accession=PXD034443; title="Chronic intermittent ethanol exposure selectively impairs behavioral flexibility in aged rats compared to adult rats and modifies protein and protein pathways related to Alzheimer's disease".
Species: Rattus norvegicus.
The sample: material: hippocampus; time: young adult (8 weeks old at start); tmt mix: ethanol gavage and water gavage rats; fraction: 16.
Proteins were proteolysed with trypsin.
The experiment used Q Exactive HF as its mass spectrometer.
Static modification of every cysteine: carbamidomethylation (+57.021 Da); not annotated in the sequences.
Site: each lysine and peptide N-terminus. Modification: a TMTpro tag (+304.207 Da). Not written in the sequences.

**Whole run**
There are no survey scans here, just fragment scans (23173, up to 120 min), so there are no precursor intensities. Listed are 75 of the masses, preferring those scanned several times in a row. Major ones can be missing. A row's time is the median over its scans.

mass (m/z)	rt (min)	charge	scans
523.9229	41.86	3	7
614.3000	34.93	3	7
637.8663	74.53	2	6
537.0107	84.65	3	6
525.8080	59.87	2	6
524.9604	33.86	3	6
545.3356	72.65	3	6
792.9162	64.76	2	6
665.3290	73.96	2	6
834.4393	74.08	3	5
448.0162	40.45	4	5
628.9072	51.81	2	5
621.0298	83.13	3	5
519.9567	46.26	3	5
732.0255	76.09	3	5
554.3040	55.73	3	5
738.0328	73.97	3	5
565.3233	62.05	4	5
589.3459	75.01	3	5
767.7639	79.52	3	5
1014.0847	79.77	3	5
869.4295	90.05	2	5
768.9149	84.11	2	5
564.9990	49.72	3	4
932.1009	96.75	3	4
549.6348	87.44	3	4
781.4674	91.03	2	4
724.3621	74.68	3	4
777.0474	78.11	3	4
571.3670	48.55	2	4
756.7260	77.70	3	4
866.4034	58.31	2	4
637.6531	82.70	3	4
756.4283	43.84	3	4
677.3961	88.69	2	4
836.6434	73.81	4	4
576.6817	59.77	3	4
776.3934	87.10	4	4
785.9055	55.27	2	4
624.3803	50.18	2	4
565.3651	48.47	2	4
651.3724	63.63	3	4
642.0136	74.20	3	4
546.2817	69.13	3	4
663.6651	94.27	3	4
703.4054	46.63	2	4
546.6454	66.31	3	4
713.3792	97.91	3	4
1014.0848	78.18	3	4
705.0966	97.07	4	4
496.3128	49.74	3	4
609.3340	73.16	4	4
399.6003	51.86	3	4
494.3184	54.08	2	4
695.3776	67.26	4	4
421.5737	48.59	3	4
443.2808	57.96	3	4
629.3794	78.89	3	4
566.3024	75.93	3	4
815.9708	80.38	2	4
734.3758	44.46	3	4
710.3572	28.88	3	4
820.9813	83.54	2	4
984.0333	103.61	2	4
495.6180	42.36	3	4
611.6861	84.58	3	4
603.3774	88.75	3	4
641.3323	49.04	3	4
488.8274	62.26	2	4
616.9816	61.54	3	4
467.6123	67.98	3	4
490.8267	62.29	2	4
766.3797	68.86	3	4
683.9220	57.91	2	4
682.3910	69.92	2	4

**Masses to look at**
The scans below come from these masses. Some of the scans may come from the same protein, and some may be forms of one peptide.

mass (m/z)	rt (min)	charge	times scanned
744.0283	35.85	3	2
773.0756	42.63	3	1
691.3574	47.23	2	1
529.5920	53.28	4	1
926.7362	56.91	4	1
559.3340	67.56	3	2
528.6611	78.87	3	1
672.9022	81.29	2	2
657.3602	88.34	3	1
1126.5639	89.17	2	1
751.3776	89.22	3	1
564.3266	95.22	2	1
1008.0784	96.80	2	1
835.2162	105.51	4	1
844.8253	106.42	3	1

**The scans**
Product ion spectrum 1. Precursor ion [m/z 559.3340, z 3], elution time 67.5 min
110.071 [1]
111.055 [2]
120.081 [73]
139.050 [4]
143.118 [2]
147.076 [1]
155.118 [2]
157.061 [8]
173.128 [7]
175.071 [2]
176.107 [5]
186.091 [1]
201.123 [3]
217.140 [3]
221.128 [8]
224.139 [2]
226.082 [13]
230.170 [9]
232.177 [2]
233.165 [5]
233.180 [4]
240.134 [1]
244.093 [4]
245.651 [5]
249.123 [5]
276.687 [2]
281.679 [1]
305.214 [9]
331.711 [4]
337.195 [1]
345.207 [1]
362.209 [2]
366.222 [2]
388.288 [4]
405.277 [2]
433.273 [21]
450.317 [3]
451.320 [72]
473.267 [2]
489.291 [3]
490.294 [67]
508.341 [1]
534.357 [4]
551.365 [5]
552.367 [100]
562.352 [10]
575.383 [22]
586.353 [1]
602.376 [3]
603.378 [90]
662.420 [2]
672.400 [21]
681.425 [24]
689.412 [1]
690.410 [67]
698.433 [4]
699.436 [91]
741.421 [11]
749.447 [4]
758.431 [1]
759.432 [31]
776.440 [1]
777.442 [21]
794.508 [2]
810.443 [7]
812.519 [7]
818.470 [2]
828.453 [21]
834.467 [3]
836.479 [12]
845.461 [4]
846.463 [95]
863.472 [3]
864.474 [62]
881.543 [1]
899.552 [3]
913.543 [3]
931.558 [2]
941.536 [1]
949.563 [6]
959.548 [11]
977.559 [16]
Peptide: QGLSSSIFTK
Estimated confidence: 99%
Other contenders: none found
From: Alpha-aminoadipic semialdehyde dehydrogenase (Aldh7a1, Q64057)
Peak assignments: F immonium at 120.08; int(SS-28) at 147.08; int(SS-18) at 157.06; int(LS-28) at 173.13; int(SS) at 175.07; int(LS) at 201.12; int(FT-28) at 221.13; int(FT) at 249.12; y2^2 at 276.69; cleaved tag at 305.21; int(IFT) at 362.21; a1 at 405.28; b1 at 433.27; y1 at 451.32; b2-17 at 473.27; b2 at 490.29; y2-18 at 534.36; y2 at 552.37; a3 at 575.38; b3-17 at 586.35; b3 at 603.38; b4-18 at 672.40; y3-18 at 681.43; b4 at 690.41; y3 at 699.44; a5 at 749.45; b5-18 at 759.43; b5 at 777.44; y4-18 at 794.51; y4 at 812.52; a6 at 836.48; b6-18 at 846.46; b6 at 864.47; y5-18 at 881.54; y5 at 899.55; a7 at 949.56; b7-18 at 959.55; b7 at 977.56

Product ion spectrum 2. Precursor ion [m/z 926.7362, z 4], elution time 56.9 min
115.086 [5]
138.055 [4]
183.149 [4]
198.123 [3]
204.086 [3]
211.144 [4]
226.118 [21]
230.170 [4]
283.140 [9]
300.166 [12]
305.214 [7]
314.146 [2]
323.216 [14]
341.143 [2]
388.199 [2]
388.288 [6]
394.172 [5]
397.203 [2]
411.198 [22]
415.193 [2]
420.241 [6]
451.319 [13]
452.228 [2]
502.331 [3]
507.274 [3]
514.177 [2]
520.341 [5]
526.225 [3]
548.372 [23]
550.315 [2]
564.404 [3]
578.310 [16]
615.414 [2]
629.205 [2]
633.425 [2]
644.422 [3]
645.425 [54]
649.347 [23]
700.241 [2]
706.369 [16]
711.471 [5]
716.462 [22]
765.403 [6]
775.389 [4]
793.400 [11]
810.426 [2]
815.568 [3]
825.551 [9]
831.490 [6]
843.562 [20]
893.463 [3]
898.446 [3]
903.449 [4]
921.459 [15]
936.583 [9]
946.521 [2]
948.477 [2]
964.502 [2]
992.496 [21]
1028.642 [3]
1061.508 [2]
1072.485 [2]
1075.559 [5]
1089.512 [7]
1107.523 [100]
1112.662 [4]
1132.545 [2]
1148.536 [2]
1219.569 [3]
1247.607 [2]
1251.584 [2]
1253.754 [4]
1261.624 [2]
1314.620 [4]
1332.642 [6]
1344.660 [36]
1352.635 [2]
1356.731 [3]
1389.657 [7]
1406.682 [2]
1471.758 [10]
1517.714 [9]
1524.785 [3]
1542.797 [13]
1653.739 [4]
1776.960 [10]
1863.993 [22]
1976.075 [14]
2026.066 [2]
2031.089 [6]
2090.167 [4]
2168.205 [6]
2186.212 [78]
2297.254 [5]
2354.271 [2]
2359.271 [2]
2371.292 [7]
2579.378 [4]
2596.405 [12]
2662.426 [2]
Peptide: DSAAGSQADPQGQPLLSKPGDEDDAPPK
Estimated confidence: 99%
Other contenders: none found
From: AT-rich interaction domain 1B (Arid1b, A0ABK0M6J6)
Peak assignments: int(PL-28) at 183.15; int(PQ-28) at 198.12; int(PL) at 211.14; int(PQ) at 226.12; int(PQG) at 283.14; cleaved tag at 305.21; int(QGQ) at 314.15; y3^2 at 323.22; int(DPQ) at 341.14; int(PQGQ) at 411.20; b1 at 420.24; y1 at 451.32; int(SK-18) at 502.33; b2 at 507.27; int(PGDED) at 514.18; int(SK) at 520.34; y2 at 548.37; a3 at 550.32; b3 at 578.31; int(LSK-18) at 615.41; int(PGDEDD) at 629.21; int(LSK) at 633.43; y3 at 645.43; b4 at 649.35; b5 at 706.37; y4 at 716.46; a6 at 765.40; b6-18 at 775.39; b6 at 793.40; y5 at 831.49; int(PLLSK) at 843.56; a7 at 893.46; b7-18 at 903.45; b7 at 921.46; y6 at 946.52; a8 at 964.50; b8 at 992.50; y7 at 1075.56; b9-18 at 1089.51; b9 at 1107.52; y9 at 1247.61; b11-18 at 1314.62; b11 at 1332.64; y10 at 1344.66; y20^2 at 1356.73; b12 at 1389.66; b13 at 1517.71; y11 at 1776.96; y12 at 1863.99; y14 at 2090.17; y16-18 at 2297.25; y17-18 at 2354.27; y19-18 at 2579.38

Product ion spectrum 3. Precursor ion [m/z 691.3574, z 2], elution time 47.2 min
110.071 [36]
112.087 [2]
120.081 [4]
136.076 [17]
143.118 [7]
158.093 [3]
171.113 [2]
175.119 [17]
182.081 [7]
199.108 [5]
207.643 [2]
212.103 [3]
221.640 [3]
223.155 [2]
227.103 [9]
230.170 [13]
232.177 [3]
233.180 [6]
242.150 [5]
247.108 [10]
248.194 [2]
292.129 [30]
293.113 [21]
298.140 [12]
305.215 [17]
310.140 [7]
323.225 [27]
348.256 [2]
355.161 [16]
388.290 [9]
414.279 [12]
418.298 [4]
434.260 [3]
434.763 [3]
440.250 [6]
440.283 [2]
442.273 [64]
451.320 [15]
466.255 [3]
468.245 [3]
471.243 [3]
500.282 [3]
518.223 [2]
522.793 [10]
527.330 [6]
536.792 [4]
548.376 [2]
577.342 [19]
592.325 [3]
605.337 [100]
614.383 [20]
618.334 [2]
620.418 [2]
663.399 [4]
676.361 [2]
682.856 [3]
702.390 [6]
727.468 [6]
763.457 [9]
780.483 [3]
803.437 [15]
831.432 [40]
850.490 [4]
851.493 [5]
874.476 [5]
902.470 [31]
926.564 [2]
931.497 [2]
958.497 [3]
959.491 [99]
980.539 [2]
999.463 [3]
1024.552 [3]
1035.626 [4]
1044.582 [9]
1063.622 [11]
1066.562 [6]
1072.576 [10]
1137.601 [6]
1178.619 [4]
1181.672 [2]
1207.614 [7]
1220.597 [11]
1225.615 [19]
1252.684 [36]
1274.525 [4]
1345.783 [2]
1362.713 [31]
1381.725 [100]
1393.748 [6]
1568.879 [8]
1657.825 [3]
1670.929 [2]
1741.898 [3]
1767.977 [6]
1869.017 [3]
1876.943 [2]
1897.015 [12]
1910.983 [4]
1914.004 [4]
Peptide: HYPEAGIQY
Estimated confidence: 99%
Other contenders: none found
From: NADH dehydrogenase [ubiquinone] 1 alpha subcomplex subunit 10, mitochondrial (Ndufa10, Q561S0)
Peak assignments: H immonium at 110.07; Y immonium at 136.08; int(GI-28) at 143.12; int(GI) at 171.11; y1 at 182.08; int(PE-28) at 199.11; int(PE) at 227.10; int(IQ) at 242.15; y2-18 at 292.13; y2-17 at 293.11; int(PEA) at 298.14; cleaved tag at 305.22; y2 at 310.14; int(PEAG) at 355.16; a1 at 414.28; b1 at 442.27; int(PEAGI) at 468.25; b6-18^2 at 471.24; b7^2 at 536.79; a2 at 577.34; b2 at 605.34; b3 at 702.39; a4 at 803.44; b4 at 831.43; a5 at 874.48; b5 at 902.47; a6 at 931.50; b6 at 959.49; a7 at 1044.58; b7 at 1072.58

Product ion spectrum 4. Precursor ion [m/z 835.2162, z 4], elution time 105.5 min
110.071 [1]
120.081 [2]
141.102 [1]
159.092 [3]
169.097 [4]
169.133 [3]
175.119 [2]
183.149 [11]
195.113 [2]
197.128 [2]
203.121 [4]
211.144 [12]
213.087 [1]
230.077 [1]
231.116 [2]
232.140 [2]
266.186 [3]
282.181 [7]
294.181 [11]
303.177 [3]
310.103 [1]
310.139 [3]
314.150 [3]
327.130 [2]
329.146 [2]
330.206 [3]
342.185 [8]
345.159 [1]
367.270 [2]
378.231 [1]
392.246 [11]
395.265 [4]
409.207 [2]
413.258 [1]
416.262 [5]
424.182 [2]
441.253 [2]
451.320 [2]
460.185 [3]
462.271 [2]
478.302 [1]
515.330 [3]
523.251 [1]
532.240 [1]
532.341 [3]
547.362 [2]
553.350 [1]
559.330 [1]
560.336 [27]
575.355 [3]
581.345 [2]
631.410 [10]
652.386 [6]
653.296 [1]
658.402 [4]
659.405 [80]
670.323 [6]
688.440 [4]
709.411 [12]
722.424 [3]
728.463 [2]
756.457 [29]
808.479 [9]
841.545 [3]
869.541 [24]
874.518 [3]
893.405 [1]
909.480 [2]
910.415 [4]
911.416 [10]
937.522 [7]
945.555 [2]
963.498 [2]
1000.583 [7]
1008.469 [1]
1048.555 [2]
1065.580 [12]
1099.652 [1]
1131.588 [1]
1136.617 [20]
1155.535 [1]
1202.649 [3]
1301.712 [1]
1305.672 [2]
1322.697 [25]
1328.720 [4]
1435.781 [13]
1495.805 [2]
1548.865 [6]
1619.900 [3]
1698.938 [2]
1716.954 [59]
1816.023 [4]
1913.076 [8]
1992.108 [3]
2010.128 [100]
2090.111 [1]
Peptide: SPAVPIMVNDPPVPALLWAQEVGHVLAGR
Estimated confidence: 99%
Other contenders: none found
From: Seipin (Bscl2, A0A8I5Y6M7)
Peak assignments: H immonium at 110.07; int(PA-28) at 141.10; W immonium at 159.09; int(PA) at 169.10; int(VP-28) at 169.13; y1 at 175.12; int(PI-28) at 183.15; int(PP) at 195.11; int(VP) at 197.13; int(MV-28) at 203.12; int(PI) at 211.14; int(DP) at 213.09; int(ND) at 230.08; int(MV) at 231.12; y2 at 232.14; int(PAL) at 282.18; int(PPV) at 294.18; y3 at 303.18; int(DPP) at 310.14; int(NDP) at 327.13; int(VND) at 329.15; int(PIM) at 342.19; int(MVN) at 345.16; b1 at 392.25; int(PALL) at 395.27; int(DPPV) at 409.21; int(LLW) at 413.26; y4 at 416.26; int(NDPP) at 424.18; int(VPIM) at 441.25; int(MVND) at 460.19; int(PPVPA) at 462.27; int(PAVPI) at 478.30; y5 at 515.33; a3 at 532.34; b3 at 560.34; int(PPVPAL) at 575.36; int(PALLW) at 581.35; a4 at 631.41; y6 at 652.39; b4 at 659.41; int(PIMVND) at 670.32; y7 at 709.41; a5 at 728.46; b5 at 756.46; y8 at 808.48; a6 at 841.55; b6 at 869.54; y9 at 937.52; b7 at 1000.58; y10-17 at 1048.56; y10 at 1065.58; b8 at 1099.65; y11 at 1136.62; y12-17 at 1305.67; y12 at 1322.70; b10 at 1328.72; y13 at 1435.78; y14 at 1548.87; y15 at 1619.90; y16-18 at 1698.94; y16 at 1716.95; y17 at 1816.02; y18 at 1913.08; y19-18 at 1992.11; y19 at 2010.13

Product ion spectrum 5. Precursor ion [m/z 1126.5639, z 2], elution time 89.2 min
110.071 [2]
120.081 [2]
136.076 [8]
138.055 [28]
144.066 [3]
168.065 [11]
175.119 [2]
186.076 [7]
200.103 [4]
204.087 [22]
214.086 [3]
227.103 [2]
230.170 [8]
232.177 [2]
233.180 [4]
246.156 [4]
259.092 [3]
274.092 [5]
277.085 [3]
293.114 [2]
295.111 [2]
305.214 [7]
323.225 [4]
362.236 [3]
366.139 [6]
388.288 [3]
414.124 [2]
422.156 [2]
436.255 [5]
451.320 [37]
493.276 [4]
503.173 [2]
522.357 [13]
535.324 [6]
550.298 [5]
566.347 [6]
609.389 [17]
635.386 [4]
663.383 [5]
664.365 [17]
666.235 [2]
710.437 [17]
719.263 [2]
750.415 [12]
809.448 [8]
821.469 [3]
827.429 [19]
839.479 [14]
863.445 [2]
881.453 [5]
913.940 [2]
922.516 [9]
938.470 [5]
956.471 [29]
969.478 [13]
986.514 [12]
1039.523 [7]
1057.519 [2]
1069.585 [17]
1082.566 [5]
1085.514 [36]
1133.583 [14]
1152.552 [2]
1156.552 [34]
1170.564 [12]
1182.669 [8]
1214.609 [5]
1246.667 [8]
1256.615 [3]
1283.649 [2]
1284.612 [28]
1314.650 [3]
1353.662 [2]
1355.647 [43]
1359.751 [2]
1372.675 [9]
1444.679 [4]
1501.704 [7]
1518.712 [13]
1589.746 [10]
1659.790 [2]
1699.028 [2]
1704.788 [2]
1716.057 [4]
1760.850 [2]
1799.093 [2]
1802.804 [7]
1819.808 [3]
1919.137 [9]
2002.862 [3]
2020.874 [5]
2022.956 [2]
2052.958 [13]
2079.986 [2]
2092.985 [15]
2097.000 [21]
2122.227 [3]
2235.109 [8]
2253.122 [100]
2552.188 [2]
Peptide: GMGLSMGTMICGWDK
Estimated confidence: 99%
Other contenders: none found
From: Proteasome subunit beta type-5 (Psmb5, P28075)
Peak assignments: cleaved tag at 305.21; b1 at 362.24; y1 at 451.32; b2 at 493.28; b3 at 550.30; y2 at 566.35; a4 at 635.39; b4 at 663.38; b5 at 750.42; y4 at 809.45; b6-18 at 863.45; b6 at 881.45; b7 at 938.47; y5 at 969.48; b8 at 1039.52; y6 at 1082.57; b9-18 at 1152.55; b9 at 1170.56; b10 at 1283.65; y8 at 1314.65; y9-18 at 1353.66; y11 at 1589.75

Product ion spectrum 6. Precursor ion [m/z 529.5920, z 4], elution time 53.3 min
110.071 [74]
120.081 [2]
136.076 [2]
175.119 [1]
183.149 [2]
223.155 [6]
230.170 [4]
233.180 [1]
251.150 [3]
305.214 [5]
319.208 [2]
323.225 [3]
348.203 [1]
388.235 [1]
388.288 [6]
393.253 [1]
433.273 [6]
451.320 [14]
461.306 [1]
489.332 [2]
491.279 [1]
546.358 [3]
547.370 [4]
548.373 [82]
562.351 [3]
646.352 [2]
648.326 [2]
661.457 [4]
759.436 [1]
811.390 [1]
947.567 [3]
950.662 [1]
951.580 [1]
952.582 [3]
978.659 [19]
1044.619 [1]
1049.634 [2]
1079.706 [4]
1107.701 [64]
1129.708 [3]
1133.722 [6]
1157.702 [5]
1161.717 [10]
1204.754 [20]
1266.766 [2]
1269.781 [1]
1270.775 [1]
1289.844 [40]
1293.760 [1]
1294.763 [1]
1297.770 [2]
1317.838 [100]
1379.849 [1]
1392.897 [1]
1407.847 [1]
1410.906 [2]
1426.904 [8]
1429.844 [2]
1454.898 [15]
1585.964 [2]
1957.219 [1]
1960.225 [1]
Peptide: GALKEPIHIPK
Estimated confidence: 99%
Other contenders: none found
From: Triple functional domain protein (Trio, F1M0Z1)
Peak assignments: H immonium at 110.07; int(IH-28) at 223.16; int(IH) at 251.15; cleaved tag at 305.21; int(PIH) at 348.20; y8^4 at 393.25; b2 at 433.27; y1 at 451.32; b3 at 546.36; y2 at 548.37; int(KE) at 562.35; y3 at 661.46; a4 at 950.66; b4 at 978.66; a5 at 1079.71; b5 at 1107.70; b6 at 1204.75; a7 at 1289.84; b7 at 1317.84; a8 at 1426.90; b8 at 1454.90

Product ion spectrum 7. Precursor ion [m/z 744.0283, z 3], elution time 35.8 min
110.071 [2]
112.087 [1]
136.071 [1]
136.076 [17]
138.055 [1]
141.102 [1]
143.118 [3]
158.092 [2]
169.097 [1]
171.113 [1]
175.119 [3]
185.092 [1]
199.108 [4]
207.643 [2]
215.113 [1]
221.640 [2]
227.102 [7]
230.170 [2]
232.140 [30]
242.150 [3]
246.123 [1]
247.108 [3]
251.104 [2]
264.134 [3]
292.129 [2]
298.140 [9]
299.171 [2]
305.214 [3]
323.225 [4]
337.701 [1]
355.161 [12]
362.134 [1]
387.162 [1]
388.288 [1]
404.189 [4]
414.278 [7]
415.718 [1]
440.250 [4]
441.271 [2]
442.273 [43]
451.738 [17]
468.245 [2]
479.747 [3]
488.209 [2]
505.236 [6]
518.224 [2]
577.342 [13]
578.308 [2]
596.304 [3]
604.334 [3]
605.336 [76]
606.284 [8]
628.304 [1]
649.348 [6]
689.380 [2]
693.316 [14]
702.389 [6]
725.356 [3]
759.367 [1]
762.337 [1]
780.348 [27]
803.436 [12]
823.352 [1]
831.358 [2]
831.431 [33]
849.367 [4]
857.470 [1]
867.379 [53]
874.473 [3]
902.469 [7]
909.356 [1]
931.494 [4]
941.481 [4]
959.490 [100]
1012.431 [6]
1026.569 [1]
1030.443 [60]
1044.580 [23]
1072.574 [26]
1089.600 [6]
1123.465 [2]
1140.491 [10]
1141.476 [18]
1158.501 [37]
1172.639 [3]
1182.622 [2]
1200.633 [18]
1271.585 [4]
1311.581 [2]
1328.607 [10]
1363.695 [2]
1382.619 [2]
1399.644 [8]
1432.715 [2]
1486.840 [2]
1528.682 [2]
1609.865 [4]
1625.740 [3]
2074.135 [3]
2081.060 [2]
Compared with scan 3, this peptide measures about 848.36 Da heavier. The peaks in common include that scan's b1, b2, b3, b4, b5, b6 and b7. Shifted by that mass: that scan's y1 to 1030.44 (y10 here), y2 to 1158.50 (y11 here).
Peptide: HYPEAGIQYSSSTTGDGR
Estimated confidence: 99%
Other contenders: none found
From: NADH dehydrogenase [ubiquinone] 1 alpha subcomplex subunit 10, mitochondrial (Ndufa10, Q561S0)
Peak assignments: H immonium at 110.07; R-17 immonium at 112.09; Y immonium at 136.08; int(GI-28) at 143.12; y1-17 at 158.09; int(GI) at 171.11; y1 at 175.12; int(PE-28) at 199.11; y2-17 at 215.11; b1^2 at 221.64; int(PE) at 227.10; y2 at 232.14; int(IQ) at 242.15; int(YS) at 251.10; int(QY-28) at 264.13; int(QY) at 292.13; int(PEA) at 298.14; int(GIQ) at 299.17; cleaved tag at 305.21; int(PEAG) at 355.16; y4-17 at 387.16; y4 at 404.19; a1 at 414.28; b1 at 442.27; b5^2 at 451.74; int(PEAGI) at 468.25; y5-17 at 488.21; y5 at 505.24; a2 at 577.34; int(PEAGIQ) at 596.30; b2 at 605.34; y6 at 606.28; y7 at 693.32; b3 at 702.39; y8-18 at 762.34; y8 at 780.35; a4 at 803.44; b4 at 831.43; y9-18 at 849.37; y9 at 867.38; a5 at 874.47; b5 at 902.47; a6 at 931.49; b6-18 at 941.48; b6 at 959.49; y10-18 at 1012.43; y10 at 1030.44; a7 at 1044.58; b7 at 1072.57; y11-18 at 1140.49; y11-17 at 1141.48; y11 at 1158.50; a8 at 1172.64; b8-18 at 1182.62; b8 at 1200.63; y12 at 1271.59; y13-17 at 1311.58; y13 at 1328.61; b9 at 1363.70; y14-17 at 1382.62; y14 at 1399.64; b10-18 at 1432.72; y15 at 1528.68; y16 at 1625.74

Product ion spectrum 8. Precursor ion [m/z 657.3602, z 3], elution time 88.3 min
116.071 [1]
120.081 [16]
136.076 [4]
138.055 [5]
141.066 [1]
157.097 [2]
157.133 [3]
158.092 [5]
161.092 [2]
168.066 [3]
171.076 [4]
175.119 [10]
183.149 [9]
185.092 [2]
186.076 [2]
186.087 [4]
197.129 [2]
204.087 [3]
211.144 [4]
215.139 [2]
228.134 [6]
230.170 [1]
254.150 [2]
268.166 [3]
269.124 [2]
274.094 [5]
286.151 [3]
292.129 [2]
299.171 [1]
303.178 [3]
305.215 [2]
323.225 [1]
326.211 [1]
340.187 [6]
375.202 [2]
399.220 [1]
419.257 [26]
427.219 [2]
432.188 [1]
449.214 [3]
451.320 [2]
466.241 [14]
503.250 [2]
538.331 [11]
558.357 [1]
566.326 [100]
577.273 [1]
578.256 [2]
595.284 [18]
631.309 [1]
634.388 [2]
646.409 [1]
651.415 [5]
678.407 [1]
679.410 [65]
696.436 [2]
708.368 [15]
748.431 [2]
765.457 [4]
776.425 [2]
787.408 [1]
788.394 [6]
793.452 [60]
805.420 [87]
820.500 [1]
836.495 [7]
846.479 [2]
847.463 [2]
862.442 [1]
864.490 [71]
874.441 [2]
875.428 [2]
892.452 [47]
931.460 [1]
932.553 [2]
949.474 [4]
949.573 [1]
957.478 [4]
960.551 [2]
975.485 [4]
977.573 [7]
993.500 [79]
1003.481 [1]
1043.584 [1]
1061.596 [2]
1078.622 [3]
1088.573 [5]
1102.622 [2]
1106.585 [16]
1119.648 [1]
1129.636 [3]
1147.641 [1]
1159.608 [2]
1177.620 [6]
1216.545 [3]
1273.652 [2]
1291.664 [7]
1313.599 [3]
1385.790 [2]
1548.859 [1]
Peptide: NFLNALTSPIEYQR
Estimated confidence: 99%
Other contenders: none found
From: Triple functional domain protein (Trio, F1M0Z1)
Peak assignments: F immonium at 120.08; Y immonium at 136.08; int(SP-28) at 157.10; y1-17 at 158.09; y1 at 175.12; int(PI-28) at 183.15; int(SP) at 185.09; int(NA) at 186.09; int(LT-18) at 197.13; int(PI) at 211.14; int(LT) at 215.14; int(LN) at 228.13; y2-17 at 286.15; int(YQ) at 292.13; int(LNA) at 299.17; y2 at 303.18; cleaved tag at 305.22; int(PIE) at 340.19; int(FLN) at 375.20; b1 at 419.26; int(SPIE) at 427.22; y3-17 at 449.21; y3 at 466.24; int(PIEY) at 503.25; a2 at 538.33; b2 at 566.33; y4-18 at 577.27; y4-17 at 578.26; y4 at 595.28; int(PIEYQ) at 631.31; a3 at 651.42; b3 at 679.41; y5 at 708.37; a4 at 765.46; y6-18 at 787.41; y6-17 at 788.39; b4 at 793.45; y6 at 805.42; a5 at 836.50; b5-18 at 846.48; b5-17 at 847.46; b5 at 864.49; y7-18 at 874.44; y7-17 at 875.43; y7 at 892.45; a6 at 949.57; b6-17 at 960.55; y8-18 at 975.49; b6 at 977.57; y8 at 993.50; b7-17 at 1061.60; b7 at 1078.62; y9-18 at 1088.57; y9 at 1106.59; b8-18 at 1147.64; y10-18 at 1159.61; y10 at 1177.62; y11-18 at 1273.65; y11 at 1291.66

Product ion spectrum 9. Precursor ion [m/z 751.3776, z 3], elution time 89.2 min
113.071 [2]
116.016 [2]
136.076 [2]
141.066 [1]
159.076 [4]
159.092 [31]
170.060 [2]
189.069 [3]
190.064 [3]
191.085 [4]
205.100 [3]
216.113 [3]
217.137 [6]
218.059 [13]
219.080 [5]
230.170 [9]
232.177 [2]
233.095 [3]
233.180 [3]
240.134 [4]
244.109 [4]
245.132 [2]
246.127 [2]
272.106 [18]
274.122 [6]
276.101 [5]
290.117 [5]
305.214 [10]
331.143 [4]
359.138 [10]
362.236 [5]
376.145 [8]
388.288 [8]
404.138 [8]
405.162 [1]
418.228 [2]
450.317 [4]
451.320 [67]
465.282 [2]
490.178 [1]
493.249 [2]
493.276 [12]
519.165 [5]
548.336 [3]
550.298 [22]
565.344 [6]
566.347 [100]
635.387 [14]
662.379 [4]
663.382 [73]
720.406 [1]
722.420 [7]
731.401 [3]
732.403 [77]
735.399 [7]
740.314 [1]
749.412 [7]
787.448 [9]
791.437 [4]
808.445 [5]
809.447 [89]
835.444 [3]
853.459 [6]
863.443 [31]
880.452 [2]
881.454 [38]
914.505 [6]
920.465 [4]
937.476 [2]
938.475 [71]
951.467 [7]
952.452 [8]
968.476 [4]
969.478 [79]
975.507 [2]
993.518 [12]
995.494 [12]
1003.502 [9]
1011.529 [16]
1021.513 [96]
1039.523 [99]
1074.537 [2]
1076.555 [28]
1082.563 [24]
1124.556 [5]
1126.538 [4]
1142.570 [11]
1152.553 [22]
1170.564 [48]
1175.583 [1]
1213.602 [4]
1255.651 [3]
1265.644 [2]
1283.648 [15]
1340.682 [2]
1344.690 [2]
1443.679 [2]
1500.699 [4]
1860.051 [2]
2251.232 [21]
Same neutral mass as scan 5, in a different charge state and at about the same time. Shared peaks include scan 5's b8, b9, b10, y1, y2, y4, y5 and y6.
Peptide: GMGLSMGTMICGWDK
Estimated confidence: 99%
Other contenders: none found
From: Proteasome subunit beta type-5 (Psmb5, P28075)
Peak assignments: int(GT-18) at 141.07; int(GT) at 159.08; W immonium at 159.09; int(MG) at 189.07; int(CG-28) at 190.06; int(SM-28) at 191.09; int(TM-28) at 205.10; int(GW-28) at 216.11; int(MI-28) at 217.14; int(CG) at 218.06; int(SM) at 219.08; int(TM) at 233.10; int(GW) at 244.11; int(MI) at 245.13; int(IC-28) at 246.13; int(MGT-18) at 272.11; int(IC) at 274.12; int(SMG) at 276.10; int(MGT) at 290.12; cleaved tag at 305.21; int(ICG) at 331.14; int(GWD) at 359.14; b1 at 362.24; int(CGW) at 404.14; int(MIC) at 405.16; y1 at 451.32; a2 at 465.28; b2 at 493.28; int(CGWD) at 519.17; y2-18 at 548.34; b3 at 550.30; y2 at 566.35; a4 at 635.39; b4 at 663.38; b5-18 at 732.40; y3-17 at 735.40; y4-18 at 791.44; y4 at 809.45; a6 at 853.46; b6-18 at 863.44; b6 at 881.45; b7-18 at 920.47; b7 at 938.48; y5-18 at 951.47; y5-17 at 952.45; y5 at 969.48; a8 at 1011.53; b8-18 at 1021.51; b8 at 1039.52; y6 at 1082.56; a9 at 1142.57; b9-18 at 1152.55; b9 at 1170.56; y7 at 1213.60; a10 at 1255.65; b10-18 at 1265.64; b10 at 1283.65; b11 at 1443.68; b12 at 1500.70

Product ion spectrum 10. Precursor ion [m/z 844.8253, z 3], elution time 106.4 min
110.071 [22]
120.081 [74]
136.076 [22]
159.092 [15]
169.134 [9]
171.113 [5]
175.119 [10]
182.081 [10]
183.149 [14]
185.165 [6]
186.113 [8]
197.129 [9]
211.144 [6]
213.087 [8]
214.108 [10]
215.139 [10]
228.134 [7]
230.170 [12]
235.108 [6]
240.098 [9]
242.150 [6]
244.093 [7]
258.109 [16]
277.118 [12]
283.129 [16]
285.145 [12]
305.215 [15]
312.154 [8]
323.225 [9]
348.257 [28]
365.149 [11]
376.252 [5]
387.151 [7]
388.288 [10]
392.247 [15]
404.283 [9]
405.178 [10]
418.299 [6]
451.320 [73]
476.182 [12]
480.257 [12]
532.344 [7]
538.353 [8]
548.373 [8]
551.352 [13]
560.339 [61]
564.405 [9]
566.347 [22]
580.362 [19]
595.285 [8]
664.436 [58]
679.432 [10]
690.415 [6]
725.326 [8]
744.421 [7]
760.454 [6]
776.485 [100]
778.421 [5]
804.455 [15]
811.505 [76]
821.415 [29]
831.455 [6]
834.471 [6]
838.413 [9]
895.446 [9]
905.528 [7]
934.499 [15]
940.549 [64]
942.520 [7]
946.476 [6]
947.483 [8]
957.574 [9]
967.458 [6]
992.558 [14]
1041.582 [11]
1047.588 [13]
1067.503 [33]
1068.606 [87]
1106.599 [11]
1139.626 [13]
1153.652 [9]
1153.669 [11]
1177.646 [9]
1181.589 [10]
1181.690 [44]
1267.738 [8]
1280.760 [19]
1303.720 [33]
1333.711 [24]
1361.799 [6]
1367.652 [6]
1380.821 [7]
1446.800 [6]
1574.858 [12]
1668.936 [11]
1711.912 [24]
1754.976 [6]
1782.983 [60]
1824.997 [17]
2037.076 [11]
Peptide: VFLFEQIVIFSEPLDK
Estimated confidence: 99%
Other contenders: none found
From: Triple functional domain protein (Trio, F1M0Z1)
Peak assignments: F immonium at 120.08; cleaved tag at 305.22; b1 at 404.28; int(FEQ) at 405.18; y1 at 451.32; b2 at 551.35; y2 at 566.35; b3 at 664.44; y3 at 679.43; y4 at 776.49; b4 at 811.51; y5 at 905.53; b5 at 940.55; y6 at 992.56; b6 at 1068.61; y7 at 1139.63; b7 at 1181.69; b8 at 1280.76

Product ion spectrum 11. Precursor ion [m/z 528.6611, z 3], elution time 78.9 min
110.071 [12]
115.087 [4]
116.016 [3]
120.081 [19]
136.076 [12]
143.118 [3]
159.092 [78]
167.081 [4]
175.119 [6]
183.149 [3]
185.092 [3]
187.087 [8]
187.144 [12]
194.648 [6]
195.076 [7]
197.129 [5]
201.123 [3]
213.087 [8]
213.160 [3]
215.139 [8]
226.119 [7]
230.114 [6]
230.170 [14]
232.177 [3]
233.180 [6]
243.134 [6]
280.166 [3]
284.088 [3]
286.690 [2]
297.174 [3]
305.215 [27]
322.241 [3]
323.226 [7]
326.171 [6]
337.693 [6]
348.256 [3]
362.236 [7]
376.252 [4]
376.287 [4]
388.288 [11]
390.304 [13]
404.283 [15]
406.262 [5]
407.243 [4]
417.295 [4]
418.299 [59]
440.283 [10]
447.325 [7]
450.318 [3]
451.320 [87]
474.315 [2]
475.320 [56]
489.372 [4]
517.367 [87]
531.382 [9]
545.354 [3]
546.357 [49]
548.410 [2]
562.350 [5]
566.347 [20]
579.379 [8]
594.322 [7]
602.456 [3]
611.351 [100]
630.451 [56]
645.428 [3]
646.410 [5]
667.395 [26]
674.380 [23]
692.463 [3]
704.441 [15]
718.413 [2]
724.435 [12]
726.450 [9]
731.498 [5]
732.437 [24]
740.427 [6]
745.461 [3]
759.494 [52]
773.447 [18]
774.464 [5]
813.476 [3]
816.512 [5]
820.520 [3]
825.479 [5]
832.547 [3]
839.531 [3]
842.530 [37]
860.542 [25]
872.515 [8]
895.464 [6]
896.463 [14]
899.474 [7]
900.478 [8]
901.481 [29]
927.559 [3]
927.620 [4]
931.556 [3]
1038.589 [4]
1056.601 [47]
Peptide: LVLETLCK
Estimated confidence: 99%
Other contenders: none found
From: AT-rich interaction domain 1B (Arid1b, A0ABK0M6J6)
Peak assignments: cleaved tag at 305.22; a1 at 390.30; b1 at 418.30; y1 at 451.32; a2 at 489.37; b2 at 517.37; y2-17 at 594.32; a3 at 602.46; y2 at 611.35; b3 at 630.45; y3 at 724.44; a4 at 731.50; b4 at 759.49; y4 at 825.48; a5 at 832.55; b5-18 at 842.53; b5 at 860.54

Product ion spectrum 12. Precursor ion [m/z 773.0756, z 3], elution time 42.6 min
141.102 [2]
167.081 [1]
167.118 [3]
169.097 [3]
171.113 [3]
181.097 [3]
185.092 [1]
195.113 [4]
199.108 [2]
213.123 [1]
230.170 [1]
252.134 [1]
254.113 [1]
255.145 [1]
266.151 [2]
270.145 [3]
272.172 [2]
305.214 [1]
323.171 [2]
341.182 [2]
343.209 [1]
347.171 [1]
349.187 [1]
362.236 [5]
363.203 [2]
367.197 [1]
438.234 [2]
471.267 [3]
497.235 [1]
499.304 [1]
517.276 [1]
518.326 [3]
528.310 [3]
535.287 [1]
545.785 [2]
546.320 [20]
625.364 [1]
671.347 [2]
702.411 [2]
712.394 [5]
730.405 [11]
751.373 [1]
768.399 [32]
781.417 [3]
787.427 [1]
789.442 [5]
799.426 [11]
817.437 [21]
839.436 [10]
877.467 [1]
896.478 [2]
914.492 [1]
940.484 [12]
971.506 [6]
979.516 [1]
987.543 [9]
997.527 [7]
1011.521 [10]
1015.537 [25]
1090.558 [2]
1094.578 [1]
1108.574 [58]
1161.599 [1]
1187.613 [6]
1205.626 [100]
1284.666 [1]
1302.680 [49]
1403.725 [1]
Peptide: GPSPSSPTPPPATAPAEQAPR
Estimated confidence: 99%
Other contenders: none found
From: Glucocorticoid-induced transcript 1 protein (Glcci1, A0A0G2JU60)
Peak assignments: int(PA-28) at 141.10; int(PS-18) at 167.08; int(PP-28) at 167.12; int(PA) at 169.10; int(PT-28) at 171.11; int(PT-18) at 181.10; int(PS) at 185.09; int(PP) at 195.11; int(PT) at 199.11; int(PAT-18) at 252.13; y2-17 at 255.15; int(PPA) at 266.15; int(PAT) at 270.15; y2 at 272.17; cleaved tag at 305.21; int(PATA) at 341.18; y3 at 343.21; b1 at 362.24; int(PPPA) at 363.20; int(PPAT) at 367.20; int(PPATA) at 438.23; y4 at 471.27; int(PAEQA) at 497.24; a3 at 518.33; b3-18 at 528.31; int(PPPATA) at 535.29; y11-18^2 at 545.79; b3 at 546.32; b4-18 at 625.36; y6 at 671.35; a5 at 702.41; b5-18 at 712.39; b5 at 730.41; y7-17 at 751.37; y7 at 768.40; a6 at 789.44; b6-18 at 799.43; b6 at 817.44; y8 at 839.44; b7-18 at 896.48; b7 at 914.49; y9 at 940.48; a8 at 987.54; b8-18 at 997.53; y10 at 1011.52; b8 at 1015.54; y11-18 at 1090.56; b9-18 at 1094.58; y11 at 1108.57; y12-18 at 1187.61; y12 at 1205.63; y13-18 at 1284.67; y13 at 1302.68; y14 at 1403.73

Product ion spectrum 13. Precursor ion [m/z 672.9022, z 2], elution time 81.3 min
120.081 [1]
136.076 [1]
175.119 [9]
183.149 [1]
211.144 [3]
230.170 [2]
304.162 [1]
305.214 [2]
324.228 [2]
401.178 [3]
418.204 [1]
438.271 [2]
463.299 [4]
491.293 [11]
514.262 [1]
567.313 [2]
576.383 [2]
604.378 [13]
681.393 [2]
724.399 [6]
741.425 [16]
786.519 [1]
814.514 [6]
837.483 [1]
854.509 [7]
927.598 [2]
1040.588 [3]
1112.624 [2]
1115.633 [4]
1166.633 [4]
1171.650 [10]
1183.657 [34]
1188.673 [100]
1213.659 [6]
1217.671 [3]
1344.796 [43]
Peptide: WIPLINER
Estimated confidence: 99%
Other contenders: none found
From: Mitochondrial Rho GTPase (Rhot1, A1L1L6)
Peak assignments: y1 at 175.12; y2 at 304.16; cleaved tag at 305.21; int(IPL) at 324.23; y3-17 at 401.18; y3 at 418.20; int(PLIN) at 438.27; a1 at 463.30; b1 at 491.29; y4-17 at 514.26; int(PLINE) at 567.31; a2 at 576.38; b2 at 604.38; y6-17 at 724.40; y6 at 741.43; a4 at 786.52; b4 at 814.51; y7-17 at 837.48; y7 at 854.51; b5 at 927.60; precursor at 1344.80

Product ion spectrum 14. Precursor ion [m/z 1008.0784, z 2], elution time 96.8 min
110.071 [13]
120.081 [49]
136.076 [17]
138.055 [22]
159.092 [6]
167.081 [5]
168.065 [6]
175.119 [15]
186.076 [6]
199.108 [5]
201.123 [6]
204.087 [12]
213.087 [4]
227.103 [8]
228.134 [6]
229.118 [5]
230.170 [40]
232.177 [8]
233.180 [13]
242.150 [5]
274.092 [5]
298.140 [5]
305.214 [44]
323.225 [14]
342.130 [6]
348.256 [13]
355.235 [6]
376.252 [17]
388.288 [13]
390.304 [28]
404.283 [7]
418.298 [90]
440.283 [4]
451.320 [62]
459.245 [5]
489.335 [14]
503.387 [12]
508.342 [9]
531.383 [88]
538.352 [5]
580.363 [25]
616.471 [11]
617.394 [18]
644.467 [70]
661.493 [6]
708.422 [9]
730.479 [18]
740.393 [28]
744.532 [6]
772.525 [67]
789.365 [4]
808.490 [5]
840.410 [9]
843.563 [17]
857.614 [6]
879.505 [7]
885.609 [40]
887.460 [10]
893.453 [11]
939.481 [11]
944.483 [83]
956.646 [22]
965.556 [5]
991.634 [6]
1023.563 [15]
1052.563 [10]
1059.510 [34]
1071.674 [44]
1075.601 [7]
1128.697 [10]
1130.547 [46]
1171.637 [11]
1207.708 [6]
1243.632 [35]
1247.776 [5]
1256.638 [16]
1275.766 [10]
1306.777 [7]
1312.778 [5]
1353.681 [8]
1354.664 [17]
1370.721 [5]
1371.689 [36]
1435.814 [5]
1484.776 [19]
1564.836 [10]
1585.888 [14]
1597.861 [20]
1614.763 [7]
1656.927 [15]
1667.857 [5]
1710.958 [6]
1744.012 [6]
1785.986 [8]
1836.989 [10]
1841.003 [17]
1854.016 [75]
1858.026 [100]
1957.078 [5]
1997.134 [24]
Peptide: LLIQLADGFCEK
Estimated confidence: 99%
Other contenders: none found
From: Triple functional domain protein (Trio, F1M0Z1)
Peak assignments: F immonium at 120.08; int(IQ) at 242.15; cleaved tag at 305.21; int(LIQ) at 355.24; a1 at 390.30; b1 at 418.30; y1 at 451.32; a2 at 503.39; b2 at 531.38; y2 at 580.36; a3 at 616.47; b3 at 644.47; y3 at 740.39; a4 at 744.53; b4 at 772.53; a5 at 857.61; b5 at 885.61; y4 at 887.46; y5 at 944.48; b6 at 956.65; y6 at 1059.51; b7 at 1071.67; b8 at 1128.70; y7 at 1130.55; y8 at 1243.63; a9 at 1247.78; b9 at 1275.77; y9-18 at 1353.68; y9-17 at 1354.66; y9 at 1371.69; y10 at 1484.78; b11 at 1564.84; y11 at 1597.86

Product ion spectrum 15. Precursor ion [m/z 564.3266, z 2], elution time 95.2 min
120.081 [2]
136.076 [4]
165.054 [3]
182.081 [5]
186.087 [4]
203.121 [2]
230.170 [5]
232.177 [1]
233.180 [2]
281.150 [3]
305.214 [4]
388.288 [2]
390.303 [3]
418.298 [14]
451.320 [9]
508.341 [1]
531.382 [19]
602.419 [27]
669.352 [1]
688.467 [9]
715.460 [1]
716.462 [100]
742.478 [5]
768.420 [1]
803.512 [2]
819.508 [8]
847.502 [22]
Peptide: LLANMVY
Estimated confidence: 99%
Other contenders: none found
From: Proteasome subunit beta type-5 (Psmb5, P28075)
Peak assignments: Y immonium at 136.08; y1 at 182.08; int(AN) at 186.09; y2 at 281.15; cleaved tag at 305.21; a1 at 390.30; b1 at 418.30; b2 at 531.38; b3 at 602.42; a4 at 688.47; b4 at 716.46; a5 at 819.51; b5 at 847.50

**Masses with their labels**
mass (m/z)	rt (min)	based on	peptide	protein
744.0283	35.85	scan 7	HYPEAGIQYSSSTTGDGR	Ndufa10
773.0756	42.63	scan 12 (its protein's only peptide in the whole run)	GPSPSSPTPPPATAPAEQAPR	Glcci1 (rests on one peptide)
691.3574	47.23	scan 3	HYPEAGIQY	Ndufa10
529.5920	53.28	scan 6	GALKEPIHIPK	Trio
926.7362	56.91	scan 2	DSAAGSQADPQGQPLLSKPGDEDDAPPK	Arid1b
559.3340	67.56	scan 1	QGLSSSIFTK	Aldh7a1
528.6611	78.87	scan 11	LVLETLCK	Arid1b
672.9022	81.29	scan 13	WIPLINER	Rhot1
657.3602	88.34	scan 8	NFLNALTSPIEYQR	Trio
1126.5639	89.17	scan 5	GMGLSMGTMICGWDK	Psmb5
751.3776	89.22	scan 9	GMGLSMGTMICGWDK	Psmb5
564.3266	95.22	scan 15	LLANMVY	Psmb5
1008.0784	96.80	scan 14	LLIQLADGFCEK	Trio
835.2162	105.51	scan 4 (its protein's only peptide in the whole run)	SPAVPIMVNDPPVPALLWAQEVGHVLAGR	Bscl2 (rests on one peptide)
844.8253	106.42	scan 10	VFLFEQIVIFSEPLDK	Trio

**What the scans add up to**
- Scans 2 and 11: 2 peptides of AT-rich interaction domain 1B (Arid1b, A0ABK0M6J6). These scans cover residues 231-258 and 2207-2214 of its 2375 residues.
- Scans 3 and 7: 2 peptides of NADH dehydrogenase [ubiquinone] 1 alpha subcomplex subunit 10, mitochondrial (Ndufa10, Q561S0). These scans cover residues 85-102 of its 355 residues.
- Scans 5, 9 and 15: 2 peptides of Proteasome subunit beta type-5 (Psmb5, P28075). These scans cover residues 141-147 and 151-165 of its 263 residues.
- Scans 6, 8, 10 and 14: 4 peptides of Triple functional domain protein (Trio, F1M0Z1). These scans cover residues 1198-1209, 1599-1609, 2189-2204 and 2276-2289 of its 3100 residues.